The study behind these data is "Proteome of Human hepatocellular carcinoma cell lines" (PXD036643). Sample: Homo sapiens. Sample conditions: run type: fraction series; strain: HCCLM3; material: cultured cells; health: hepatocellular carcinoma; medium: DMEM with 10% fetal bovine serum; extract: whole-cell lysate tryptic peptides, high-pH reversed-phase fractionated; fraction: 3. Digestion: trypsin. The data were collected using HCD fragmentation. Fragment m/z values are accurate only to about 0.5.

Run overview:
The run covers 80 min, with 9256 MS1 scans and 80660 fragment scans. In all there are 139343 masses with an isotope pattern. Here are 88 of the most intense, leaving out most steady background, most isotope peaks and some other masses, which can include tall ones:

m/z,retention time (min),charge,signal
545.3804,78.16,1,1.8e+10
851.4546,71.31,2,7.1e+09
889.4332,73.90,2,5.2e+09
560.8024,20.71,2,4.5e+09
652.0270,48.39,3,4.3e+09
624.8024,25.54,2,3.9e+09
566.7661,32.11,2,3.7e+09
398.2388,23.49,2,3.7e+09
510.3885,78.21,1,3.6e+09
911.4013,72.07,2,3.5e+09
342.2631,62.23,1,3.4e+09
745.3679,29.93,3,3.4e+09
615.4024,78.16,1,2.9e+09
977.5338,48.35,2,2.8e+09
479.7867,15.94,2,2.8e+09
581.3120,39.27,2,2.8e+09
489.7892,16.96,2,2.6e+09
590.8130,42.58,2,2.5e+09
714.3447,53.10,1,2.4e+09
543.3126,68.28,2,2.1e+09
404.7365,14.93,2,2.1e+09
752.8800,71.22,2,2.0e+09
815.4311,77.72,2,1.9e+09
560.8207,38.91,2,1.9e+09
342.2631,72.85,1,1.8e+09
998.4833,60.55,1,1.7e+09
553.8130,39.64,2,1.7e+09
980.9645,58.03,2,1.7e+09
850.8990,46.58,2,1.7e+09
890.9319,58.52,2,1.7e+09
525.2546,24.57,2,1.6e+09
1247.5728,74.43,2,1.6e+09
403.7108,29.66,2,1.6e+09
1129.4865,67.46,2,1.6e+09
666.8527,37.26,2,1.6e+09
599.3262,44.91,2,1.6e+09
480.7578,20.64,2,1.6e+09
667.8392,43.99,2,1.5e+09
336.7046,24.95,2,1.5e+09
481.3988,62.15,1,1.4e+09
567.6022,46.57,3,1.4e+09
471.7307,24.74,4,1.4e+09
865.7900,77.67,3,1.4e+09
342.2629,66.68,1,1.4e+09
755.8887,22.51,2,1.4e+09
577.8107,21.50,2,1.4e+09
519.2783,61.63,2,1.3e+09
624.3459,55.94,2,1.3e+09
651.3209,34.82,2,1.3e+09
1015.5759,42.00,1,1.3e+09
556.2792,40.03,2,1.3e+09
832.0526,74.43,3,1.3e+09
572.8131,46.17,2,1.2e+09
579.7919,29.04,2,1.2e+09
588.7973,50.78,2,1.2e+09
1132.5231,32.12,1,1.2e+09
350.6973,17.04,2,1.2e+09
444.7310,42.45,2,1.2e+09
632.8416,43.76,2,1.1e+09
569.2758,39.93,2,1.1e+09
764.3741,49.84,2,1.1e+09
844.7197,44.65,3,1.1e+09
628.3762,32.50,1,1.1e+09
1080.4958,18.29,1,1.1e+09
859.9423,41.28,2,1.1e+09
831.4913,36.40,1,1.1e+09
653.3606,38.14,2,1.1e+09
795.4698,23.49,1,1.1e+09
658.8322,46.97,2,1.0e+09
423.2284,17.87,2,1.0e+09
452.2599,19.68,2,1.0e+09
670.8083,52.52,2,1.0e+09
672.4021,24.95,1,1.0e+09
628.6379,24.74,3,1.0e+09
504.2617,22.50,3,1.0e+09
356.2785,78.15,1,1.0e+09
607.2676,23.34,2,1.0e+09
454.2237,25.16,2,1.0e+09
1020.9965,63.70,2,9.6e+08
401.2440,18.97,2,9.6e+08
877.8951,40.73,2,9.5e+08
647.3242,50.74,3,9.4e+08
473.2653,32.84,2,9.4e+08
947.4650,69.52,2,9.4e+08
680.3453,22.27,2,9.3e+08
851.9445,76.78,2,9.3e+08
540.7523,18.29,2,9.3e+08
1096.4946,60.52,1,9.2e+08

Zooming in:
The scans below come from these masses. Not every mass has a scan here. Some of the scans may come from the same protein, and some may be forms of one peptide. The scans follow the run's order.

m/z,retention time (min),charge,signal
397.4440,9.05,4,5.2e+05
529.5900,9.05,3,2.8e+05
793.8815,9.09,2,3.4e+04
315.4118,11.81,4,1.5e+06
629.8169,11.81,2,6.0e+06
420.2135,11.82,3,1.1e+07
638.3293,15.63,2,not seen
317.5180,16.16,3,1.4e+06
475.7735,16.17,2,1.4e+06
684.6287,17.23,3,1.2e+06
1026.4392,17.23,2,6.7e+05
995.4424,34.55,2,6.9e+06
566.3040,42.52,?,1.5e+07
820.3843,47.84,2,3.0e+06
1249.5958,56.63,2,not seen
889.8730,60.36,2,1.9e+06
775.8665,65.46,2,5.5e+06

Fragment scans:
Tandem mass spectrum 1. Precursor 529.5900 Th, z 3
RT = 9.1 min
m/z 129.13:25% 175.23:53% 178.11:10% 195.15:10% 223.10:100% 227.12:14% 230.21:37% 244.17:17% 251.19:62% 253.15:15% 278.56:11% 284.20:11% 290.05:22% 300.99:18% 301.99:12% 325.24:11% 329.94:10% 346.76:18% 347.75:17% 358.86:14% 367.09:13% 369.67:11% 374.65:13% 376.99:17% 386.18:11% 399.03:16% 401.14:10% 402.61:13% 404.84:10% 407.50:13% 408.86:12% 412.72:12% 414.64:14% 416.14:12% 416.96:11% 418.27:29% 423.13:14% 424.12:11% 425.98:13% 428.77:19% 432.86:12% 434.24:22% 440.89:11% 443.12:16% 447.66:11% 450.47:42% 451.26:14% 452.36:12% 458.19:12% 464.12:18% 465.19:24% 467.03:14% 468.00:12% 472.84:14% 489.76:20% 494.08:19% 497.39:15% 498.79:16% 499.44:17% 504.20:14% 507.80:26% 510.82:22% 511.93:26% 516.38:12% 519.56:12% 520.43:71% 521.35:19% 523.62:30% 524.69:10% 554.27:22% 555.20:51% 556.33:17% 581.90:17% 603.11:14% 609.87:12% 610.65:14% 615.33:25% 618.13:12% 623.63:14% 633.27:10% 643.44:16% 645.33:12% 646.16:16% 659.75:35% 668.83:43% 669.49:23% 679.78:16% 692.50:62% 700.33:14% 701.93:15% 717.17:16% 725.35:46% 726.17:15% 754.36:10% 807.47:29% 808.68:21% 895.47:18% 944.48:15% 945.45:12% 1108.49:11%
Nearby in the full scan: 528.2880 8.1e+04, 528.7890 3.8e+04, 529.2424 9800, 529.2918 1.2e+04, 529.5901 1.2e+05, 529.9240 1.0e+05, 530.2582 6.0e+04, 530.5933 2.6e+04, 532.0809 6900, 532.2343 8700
Annotation: 175.23 y1 +R | 290.05 y2 +D | 418.27 y3 +K | 555.20 y4 +H | 692.50 y5 +H | 807.47 y6 +D | 944.48 y7 +H | 472.84 y7^2 | 554.27 y8^2 +Y | 668.83 y10^2 +TQ | 725.35 y11^2 +L | 251.19 b2 +HL | 643.44 b5 +TQY | 895.47 b7 +HD | 223.10 a2 | 556.33 y4 13C | 945.45 y7 13C
Sequences that fit:
  HLTQYHDHHKDR (confident)
Protein: Chromodomain-helicase-DNA-binding protein 1 (CHD1, O14646)

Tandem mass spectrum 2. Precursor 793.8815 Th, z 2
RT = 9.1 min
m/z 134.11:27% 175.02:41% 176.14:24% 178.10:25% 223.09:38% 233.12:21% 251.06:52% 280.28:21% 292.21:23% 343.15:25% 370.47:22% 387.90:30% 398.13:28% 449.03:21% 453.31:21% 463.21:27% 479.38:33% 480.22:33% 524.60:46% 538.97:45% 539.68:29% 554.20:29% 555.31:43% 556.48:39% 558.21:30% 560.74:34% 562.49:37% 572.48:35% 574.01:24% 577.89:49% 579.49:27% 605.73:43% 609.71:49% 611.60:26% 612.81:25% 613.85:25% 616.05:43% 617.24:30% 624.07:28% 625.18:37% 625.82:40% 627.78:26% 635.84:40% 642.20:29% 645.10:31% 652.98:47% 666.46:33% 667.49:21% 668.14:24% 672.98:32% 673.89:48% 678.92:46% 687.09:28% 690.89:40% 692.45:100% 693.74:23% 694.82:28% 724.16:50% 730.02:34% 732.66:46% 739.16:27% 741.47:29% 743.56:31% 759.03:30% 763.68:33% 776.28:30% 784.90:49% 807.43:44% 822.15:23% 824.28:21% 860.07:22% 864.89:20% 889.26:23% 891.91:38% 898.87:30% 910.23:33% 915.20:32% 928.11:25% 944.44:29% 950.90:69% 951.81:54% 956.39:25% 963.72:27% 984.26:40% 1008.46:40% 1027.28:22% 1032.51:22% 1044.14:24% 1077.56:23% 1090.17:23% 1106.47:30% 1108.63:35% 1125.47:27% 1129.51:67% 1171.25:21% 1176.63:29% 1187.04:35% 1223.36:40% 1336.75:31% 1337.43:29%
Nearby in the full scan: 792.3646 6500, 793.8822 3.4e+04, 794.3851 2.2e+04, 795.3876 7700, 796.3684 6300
Same neutral mass as scan 1, at another charge and at about the same time. Shared peaks include that scan's b2, y1, y4, y5, y6, y7 and y8^2.
Annotation: 175.02 y1 +R | 555.31 y4 +HKD | 692.45 y5 +H | 807.43 y6 +D | 944.44 y7 +H | 554.20 y8^2 +Y | 1336.75 y10 +TQ | 251.06 b2 +HL | 1032.51 b8 | 233.12 b2-H2O | 463.21 b4-NH3 | 223.09 a2 | 784.90 precursor-H2O^2
Sequences that fit:
  HLTQYHDHHKDR (confident)
Protein: Chromodomain-helicase-DNA-binding protein 1 (CHD1, O14646)

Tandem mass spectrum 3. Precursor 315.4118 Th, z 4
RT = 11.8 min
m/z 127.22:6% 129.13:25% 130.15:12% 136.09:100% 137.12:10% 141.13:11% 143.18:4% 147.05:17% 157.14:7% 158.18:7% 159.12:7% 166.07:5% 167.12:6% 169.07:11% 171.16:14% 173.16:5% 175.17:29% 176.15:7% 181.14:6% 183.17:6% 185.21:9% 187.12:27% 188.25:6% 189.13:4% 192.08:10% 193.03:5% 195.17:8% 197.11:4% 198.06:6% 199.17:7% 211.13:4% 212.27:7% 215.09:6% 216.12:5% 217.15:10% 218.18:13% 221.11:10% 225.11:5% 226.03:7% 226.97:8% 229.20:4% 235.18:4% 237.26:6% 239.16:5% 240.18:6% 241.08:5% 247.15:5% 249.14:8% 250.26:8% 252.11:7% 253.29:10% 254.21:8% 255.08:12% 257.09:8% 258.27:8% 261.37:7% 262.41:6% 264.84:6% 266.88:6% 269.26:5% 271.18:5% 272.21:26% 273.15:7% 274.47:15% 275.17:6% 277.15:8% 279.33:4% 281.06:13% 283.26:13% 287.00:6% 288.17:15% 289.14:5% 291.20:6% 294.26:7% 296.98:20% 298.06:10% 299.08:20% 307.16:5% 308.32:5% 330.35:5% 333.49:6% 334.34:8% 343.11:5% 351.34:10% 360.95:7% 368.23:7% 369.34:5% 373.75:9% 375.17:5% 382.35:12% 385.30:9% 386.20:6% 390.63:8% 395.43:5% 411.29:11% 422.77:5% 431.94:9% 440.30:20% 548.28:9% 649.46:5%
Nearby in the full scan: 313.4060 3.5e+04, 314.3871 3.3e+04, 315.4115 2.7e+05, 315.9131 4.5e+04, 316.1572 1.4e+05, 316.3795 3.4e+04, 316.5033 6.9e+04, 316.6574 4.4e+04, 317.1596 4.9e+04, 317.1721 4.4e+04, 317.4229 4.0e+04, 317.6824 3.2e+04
Annotation: 175.17 y1 +R | 272.21 y2 +P | 440.30 y7^2 | 411.29 y3-NH3 | 548.28 y9^2 or y4-NH3 | 136.09 immonium Y
Sequences that fit:
  YTDVNTHRPR (confident)
Protein: Casein kinase II subunit alpha (CSNK2A1, P68400) (or a close relative)

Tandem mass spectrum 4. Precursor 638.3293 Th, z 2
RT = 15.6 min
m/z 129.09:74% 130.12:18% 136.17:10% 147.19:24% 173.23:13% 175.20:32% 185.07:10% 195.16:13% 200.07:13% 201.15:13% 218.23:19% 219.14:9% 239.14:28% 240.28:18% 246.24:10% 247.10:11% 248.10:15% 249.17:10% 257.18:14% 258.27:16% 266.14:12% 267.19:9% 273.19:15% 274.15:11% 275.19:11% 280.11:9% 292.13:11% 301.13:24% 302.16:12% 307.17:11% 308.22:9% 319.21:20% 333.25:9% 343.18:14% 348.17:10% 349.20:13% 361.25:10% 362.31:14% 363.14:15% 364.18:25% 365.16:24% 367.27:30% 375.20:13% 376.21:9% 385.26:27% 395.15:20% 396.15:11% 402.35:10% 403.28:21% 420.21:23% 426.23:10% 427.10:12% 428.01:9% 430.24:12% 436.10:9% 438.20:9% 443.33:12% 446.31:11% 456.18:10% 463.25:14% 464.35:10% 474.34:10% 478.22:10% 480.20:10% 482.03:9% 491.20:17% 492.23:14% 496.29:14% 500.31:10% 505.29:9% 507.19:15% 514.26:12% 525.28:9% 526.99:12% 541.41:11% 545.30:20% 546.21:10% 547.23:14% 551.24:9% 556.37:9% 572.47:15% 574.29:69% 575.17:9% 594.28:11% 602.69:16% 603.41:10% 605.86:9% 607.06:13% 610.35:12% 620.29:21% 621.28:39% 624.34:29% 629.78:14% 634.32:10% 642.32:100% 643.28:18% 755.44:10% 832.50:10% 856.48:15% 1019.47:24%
Annotation: 147.19 y1 +K | 248.10 y2 +T | 385.26 y3 +H | 545.30 y4 +C(cam) | 642.32 y5 +P | 755.44 y6 +I | 856.48 y7 +T | 1019.47 y8 +Y | 574.29 y9^2 +Q | 257.18 b2 +KQ | 420.21 b3 +Y | 634.32 b5 +TI | 129.09 y1-H2O | 367.27 y3-H2O | 624.34 y5-H2O | 239.14 b2-H2O | 403.28 b3-NH3 | 136.17 immonium Y | 643.28 y5 13C
Sequences that fit:
  KQYTIPC(cam)HTK (confident)
Protein: Chromodomain-helicase-DNA-binding protein 1 (CHD1, O14646)

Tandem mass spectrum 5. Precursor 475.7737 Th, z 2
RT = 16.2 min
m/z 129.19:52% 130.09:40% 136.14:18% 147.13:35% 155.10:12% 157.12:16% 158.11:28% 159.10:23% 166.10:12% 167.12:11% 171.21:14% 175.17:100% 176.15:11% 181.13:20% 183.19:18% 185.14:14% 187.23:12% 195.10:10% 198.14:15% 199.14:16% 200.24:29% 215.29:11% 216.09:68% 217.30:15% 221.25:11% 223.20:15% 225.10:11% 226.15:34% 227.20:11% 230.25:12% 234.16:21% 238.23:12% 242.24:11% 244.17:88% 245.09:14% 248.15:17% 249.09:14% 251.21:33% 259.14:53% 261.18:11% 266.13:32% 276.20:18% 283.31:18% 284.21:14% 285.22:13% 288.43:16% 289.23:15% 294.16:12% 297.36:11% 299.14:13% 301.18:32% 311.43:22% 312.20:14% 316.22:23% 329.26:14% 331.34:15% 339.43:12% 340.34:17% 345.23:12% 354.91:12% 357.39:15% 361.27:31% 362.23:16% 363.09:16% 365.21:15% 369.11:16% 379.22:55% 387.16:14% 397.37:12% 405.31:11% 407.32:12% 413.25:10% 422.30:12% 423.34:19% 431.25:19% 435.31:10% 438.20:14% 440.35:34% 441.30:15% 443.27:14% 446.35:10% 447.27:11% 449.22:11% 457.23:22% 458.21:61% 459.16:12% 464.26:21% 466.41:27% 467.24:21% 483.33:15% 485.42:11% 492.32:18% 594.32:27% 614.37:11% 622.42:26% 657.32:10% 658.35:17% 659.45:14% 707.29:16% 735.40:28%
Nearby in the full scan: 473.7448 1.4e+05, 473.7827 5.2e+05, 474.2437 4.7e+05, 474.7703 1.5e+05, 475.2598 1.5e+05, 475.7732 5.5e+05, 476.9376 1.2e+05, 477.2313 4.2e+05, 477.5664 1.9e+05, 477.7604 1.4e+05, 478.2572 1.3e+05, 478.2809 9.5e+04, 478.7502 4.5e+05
Annotation: 147.13 y1 +K | 244.17 y2 +P | 485.42 y4 +QL | 622.42 y5 +H | 735.40 y6 +L | 216.09 b2 +SQ | 329.26 b3 +L | 594.32 b5 +HQ | 129.19 y1-H2O | 226.15 y2-H2O | 198.14 b2-H2O | 199.14 b2-NH3 | 449.22 b4-NH3 | 301.18 a3
Sequences that fit:
  SQLHQLPK (confident)
Protein: Low-density lipoprotein receptor-related protein 8 (LRP8, Q14114)

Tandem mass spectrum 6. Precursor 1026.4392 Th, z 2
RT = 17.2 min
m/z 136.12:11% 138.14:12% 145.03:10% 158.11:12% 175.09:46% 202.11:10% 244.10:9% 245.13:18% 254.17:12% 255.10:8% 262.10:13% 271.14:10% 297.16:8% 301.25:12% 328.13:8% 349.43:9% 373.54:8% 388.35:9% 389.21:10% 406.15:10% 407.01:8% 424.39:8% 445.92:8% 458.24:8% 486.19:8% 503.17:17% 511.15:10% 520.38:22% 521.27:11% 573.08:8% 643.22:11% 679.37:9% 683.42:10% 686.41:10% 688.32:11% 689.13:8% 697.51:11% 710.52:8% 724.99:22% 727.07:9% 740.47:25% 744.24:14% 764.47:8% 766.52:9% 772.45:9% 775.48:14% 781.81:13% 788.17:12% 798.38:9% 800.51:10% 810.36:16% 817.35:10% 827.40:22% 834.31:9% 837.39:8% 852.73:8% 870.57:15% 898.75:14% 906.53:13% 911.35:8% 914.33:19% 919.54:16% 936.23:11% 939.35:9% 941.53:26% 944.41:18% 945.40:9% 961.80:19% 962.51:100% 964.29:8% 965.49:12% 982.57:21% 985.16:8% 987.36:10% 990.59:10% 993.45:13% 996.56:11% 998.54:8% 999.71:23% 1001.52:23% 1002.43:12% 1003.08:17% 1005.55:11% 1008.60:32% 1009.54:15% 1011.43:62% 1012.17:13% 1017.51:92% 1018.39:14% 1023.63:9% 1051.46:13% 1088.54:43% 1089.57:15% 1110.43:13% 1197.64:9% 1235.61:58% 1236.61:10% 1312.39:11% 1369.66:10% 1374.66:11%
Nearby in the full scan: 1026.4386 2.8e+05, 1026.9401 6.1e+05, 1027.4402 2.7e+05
Annotation: 349.43 y3 +SSR | 406.15 y4 +G | 520.38 y6 +GG | 683.42 y7 +Y | 740.47 y8 +G | 827.40 y9 +S | 914.33 y10 +S | 1001.52 y11 +S | 1088.54 y12 +S | 1235.61 y13 +F | 724.99 y15^2 +GR | 817.35 b11 | 964.29 b12 +F | 1051.46 b13 +S | 1369.66 b17 | 852.73 b21^2 | 389.21 y4-NH3 | 301.25 b4-H2O | 643.22 b10-H2O | 800.51 b11-NH3 | 175.09 y1 or b2 | 262.10 b3 or y2 | 810.36 y9-NH3 or y18^2 | 1017.51 precursor-H2O^2 | 136.12 immonium Y | 1002.43 y11 13C | 1089.57 y12 13C | 1236.61 y13 13C
Sequences that fit:
  SSSGGGGGGGRFSSSSGYGGGSSR (confident)
Protein: Keratin, type I cytoskeletal 9 (KRT9, P35527) (or a close relative), a common contaminant

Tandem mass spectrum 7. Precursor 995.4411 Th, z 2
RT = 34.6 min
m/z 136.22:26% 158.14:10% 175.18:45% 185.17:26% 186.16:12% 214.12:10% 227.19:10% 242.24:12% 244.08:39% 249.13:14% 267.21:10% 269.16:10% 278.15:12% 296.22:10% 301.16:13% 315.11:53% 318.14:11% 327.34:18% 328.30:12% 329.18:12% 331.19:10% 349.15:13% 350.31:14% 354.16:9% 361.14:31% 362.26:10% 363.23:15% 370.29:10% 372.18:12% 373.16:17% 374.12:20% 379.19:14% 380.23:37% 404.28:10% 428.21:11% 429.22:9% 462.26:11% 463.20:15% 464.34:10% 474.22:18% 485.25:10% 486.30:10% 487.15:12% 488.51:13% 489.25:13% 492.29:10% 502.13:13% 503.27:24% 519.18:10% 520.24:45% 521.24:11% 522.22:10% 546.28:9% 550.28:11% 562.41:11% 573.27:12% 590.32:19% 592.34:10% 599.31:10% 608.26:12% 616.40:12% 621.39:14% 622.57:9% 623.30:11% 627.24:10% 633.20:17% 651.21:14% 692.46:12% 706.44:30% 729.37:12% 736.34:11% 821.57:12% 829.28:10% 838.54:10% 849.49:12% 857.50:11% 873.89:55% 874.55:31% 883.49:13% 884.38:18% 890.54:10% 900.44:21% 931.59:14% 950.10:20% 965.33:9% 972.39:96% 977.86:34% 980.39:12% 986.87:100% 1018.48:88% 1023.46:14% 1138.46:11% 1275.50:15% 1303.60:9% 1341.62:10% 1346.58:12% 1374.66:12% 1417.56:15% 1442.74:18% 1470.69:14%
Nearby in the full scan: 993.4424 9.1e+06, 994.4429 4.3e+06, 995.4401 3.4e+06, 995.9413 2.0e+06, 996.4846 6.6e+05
Annotation: no ion series assigned
Sequences that fit: no reliable match

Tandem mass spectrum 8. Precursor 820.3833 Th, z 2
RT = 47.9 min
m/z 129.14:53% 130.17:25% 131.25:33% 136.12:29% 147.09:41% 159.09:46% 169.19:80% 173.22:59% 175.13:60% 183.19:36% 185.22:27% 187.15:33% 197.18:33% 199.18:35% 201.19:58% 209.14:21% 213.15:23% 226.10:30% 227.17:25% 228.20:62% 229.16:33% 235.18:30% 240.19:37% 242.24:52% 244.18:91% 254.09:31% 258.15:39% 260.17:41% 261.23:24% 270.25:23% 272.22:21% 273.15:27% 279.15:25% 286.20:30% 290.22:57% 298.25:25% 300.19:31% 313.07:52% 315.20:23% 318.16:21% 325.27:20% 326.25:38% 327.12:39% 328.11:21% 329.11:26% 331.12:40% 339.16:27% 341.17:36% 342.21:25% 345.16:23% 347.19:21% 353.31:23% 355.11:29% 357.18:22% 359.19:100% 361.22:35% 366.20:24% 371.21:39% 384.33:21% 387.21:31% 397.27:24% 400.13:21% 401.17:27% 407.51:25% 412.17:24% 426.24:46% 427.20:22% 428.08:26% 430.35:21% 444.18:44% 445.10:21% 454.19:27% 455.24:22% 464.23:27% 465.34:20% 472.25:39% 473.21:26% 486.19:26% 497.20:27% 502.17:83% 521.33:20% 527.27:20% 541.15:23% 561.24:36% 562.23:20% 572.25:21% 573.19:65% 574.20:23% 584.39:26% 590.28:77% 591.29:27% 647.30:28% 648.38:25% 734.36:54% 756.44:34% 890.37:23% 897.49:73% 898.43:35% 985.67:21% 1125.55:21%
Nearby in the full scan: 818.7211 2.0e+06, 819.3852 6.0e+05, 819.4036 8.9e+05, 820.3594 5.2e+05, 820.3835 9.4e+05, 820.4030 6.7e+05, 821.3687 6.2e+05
Annotation: 175.13 y1 +R | 272.22 y2 +P | 329.11 y3 +G | 426.24 y4 +P | 497.20 y5 +A | 187.15 b2 +GE | 258.15 b3 +A | 387.21 b4 +E | 444.18 b5 +G | 572.25 b6 +Q | 254.09 y2-H2O | 240.19 b3-H2O | 1125.55 b12-H2O | 159.09 a2
Sequences that fit:
  GEAEGQAEAKGDAPGPR (probable)
Protein: Cell growth regulator with EF hand domain protein 1 (CGREF1, Q99674)

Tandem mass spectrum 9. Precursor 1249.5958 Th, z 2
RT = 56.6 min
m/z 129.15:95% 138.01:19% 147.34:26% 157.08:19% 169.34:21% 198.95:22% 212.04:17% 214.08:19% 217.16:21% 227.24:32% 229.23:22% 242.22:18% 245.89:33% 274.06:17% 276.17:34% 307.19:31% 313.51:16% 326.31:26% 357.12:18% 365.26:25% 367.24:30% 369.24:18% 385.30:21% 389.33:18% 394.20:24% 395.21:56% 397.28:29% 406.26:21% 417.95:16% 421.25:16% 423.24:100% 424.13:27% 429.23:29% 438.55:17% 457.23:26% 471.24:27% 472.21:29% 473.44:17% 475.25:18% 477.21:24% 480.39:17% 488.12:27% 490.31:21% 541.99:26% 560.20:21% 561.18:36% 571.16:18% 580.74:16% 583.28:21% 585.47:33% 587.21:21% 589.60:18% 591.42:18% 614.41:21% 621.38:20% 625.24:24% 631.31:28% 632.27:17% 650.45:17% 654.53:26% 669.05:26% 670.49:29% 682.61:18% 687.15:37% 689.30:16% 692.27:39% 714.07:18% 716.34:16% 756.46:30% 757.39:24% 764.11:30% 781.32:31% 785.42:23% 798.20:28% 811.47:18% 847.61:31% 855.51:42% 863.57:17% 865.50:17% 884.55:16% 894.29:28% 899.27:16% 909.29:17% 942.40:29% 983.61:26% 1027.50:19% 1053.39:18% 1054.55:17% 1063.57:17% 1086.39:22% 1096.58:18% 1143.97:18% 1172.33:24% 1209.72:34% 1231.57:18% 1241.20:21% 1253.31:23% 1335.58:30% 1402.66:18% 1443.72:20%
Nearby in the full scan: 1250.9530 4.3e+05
Annotation: 245.89 y2 +VK | 406.26 y3 +C(cam) | 477.21 y4 +A | 591.42 y5 +N | 692.27 y6 +T | 855.51 y7 +Y | 983.61 y8 +Q | 1096.58 y9 +I | 1209.72 y10 +L | 217.16 b2 +TD | 1402.66 b12 | 129.15 y1-H2O | 229.23 y2-NH3 | 198.95 b2-H2O | 475.25 b4-NH3 | 571.16 b5-H2O
Sequences that fit:
  TDFKPEDENNVLIQYTNAC(cam)VK (confident)
Protein: Exocyst complex component 5 (EXOC5, O00471)

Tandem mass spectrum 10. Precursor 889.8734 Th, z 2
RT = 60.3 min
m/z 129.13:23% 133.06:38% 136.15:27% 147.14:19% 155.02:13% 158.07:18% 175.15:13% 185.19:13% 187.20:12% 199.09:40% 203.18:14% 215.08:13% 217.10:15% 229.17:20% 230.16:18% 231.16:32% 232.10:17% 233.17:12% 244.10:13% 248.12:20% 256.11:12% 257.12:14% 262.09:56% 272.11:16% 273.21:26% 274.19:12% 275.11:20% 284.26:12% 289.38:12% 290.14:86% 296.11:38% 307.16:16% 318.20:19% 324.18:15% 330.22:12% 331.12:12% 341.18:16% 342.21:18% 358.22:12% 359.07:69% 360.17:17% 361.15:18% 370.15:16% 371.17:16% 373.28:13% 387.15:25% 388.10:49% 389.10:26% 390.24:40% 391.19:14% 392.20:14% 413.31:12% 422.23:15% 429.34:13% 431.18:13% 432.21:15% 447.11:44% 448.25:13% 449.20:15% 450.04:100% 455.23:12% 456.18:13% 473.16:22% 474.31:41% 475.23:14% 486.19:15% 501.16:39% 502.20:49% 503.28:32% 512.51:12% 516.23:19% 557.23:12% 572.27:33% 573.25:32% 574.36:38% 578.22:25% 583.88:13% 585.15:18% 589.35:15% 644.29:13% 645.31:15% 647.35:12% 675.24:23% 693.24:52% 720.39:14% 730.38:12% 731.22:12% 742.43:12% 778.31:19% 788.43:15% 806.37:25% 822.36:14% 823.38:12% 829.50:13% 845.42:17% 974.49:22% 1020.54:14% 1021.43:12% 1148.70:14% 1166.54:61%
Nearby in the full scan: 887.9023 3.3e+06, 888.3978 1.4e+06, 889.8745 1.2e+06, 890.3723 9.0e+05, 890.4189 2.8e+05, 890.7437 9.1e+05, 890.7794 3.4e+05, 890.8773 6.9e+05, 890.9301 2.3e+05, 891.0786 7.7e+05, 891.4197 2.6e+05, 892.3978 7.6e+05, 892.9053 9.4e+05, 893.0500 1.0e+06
Annotation: 147.14 y1 +K | 248.12 y2 +T | 361.15 y3 +L | 474.31 y4 +L | 589.35 y5 +D | 720.39 y6 +M | 1166.54 y10 | 583.88 y10^2 | 290.14 b2 +C(cam)E | 450.04 b3 +C(cam) | 129.13 y1-H2O | 272.11 b2-H2O | 432.21 b3-H2O | 133.06 a1 | 262.09 a2 | 422.23 a3 | 585.15 a4 | 136.15 immonium Y | 475.23 y4 13C
Sequences that fit:
  C(cam)EC(cam)YPGYEMDLLTK (confident)
Protein: Low-density lipoprotein receptor-related protein 8 (LRP8, Q14114)

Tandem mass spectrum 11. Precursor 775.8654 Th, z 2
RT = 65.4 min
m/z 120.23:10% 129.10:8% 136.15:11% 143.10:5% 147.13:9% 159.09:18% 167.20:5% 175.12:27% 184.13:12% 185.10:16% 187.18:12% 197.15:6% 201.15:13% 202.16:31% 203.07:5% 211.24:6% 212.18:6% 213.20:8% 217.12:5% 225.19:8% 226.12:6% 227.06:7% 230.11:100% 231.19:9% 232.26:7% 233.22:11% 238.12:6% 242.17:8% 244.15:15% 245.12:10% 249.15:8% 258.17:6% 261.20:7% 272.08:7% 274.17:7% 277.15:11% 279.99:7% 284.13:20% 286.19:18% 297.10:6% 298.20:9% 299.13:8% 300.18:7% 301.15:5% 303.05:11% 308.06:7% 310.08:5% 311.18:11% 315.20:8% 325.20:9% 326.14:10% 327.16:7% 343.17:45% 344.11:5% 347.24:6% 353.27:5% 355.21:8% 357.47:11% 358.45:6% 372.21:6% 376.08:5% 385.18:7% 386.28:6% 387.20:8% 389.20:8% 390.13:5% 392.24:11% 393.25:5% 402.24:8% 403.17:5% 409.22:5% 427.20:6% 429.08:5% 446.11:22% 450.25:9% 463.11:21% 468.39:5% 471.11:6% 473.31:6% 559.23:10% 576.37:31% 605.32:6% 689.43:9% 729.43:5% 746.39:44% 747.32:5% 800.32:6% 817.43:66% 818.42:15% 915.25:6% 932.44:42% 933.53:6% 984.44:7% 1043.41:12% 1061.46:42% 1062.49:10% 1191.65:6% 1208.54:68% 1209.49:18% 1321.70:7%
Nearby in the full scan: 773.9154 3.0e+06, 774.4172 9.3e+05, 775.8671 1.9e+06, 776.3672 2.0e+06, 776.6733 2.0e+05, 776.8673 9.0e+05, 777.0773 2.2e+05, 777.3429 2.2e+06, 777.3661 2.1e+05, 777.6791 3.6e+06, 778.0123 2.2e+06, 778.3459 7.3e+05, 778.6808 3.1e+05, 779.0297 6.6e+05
Annotation: 175.12 y1 +R | 303.05 y2 +Q | 463.11 y3 +C(cam) | 576.37 y4 +L | 689.43 y5 +I | 746.39 y6 +G | 817.43 y7 +A | 409.22 y7^2 | 932.44 y8 +D | 1061.46 y9 +E | 1208.54 y10 +F | 1321.70 y11 +I | 230.11 b2 +ND | 343.17 b3 +I | 286.19 y2-NH3 | 446.11 y3-NH3 | 559.23 y4-NH3 | 729.43 y6-NH3 | 800.32 y7-NH3 | 1043.41 y9-H2O | 213.20 b2-NH3 | 325.20 b3-H2O | 326.14 b3-NH3 | 473.31 b4-NH3 | 202.16 a2 | 315.20 a3 | 747.32 y6 13C | 818.42 y7 13C | 933.53 y8 13C | 1062.49 y9 13C | 1209.49 y10 13C
Sequences that fit:
  NDIFEDAGILC(cam)QR (confident)
Protein: Exocyst complex component 5 (EXOC5, O00471)

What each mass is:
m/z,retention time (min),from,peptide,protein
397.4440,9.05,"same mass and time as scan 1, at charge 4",HLTQYHDHHKDR,CHD1
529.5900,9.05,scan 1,HLTQYHDHHKDR,CHD1
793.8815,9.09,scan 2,HLTQYHDHHKDR,CHD1
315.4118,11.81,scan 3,YTDVNTHRPR,CSNK2A1 (or a close relative)
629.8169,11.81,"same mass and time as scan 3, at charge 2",YTDVNTHRPR,CSNK2A1 (or a close relative)
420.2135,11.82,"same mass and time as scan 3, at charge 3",YTDVNTHRPR,CSNK2A1 (or a close relative)
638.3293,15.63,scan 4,KQYTIPC(cam)HTK,CHD1
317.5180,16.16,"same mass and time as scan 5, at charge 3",SQLHQLPK,LRP8
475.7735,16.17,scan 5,SQLHQLPK,LRP8
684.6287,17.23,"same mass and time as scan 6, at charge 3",SSSGGGGGGGRFSSSSGYGGGSSR,"KRT9 (or a close relative), a contaminant"
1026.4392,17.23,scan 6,SSSGGGGGGGRFSSSSGYGGGSSR,"KRT9 (or a close relative), a contaminant"
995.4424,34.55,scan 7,unknown,-
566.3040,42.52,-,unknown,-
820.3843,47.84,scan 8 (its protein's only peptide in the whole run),GEAEGQAEAKGDAPGPR,CGREF1 (rests on one peptide)
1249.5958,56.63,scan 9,TDFKPEDENNVLIQYTNAC(cam)VK,EXOC5
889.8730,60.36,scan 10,C(cam)EC(cam)YPGYEMDLLTK,LRP8
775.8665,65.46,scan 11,NDIFEDAGILC(cam)QR,EXOC5

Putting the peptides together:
- Scans 1, 2 and 4: 2 peptides of Chromodomain-helicase-DNA-binding protein 1 (CHD1, O14646). These scans cover residues 1236-1245 and 1549-1560 of its 1710 residues.
- Scans 5 and 10: 2 peptides of Low-density lipoprotein receptor-related protein 8 (LRP8, Q14114). These scans cover residues 399-412 and 932-939 of its 963 residues.
- Scans 9 and 11: 2 peptides of Exocyst complex component 5 (EXOC5, O00471). These scans cover residues 244-256 and 558-578 of its 708 residues.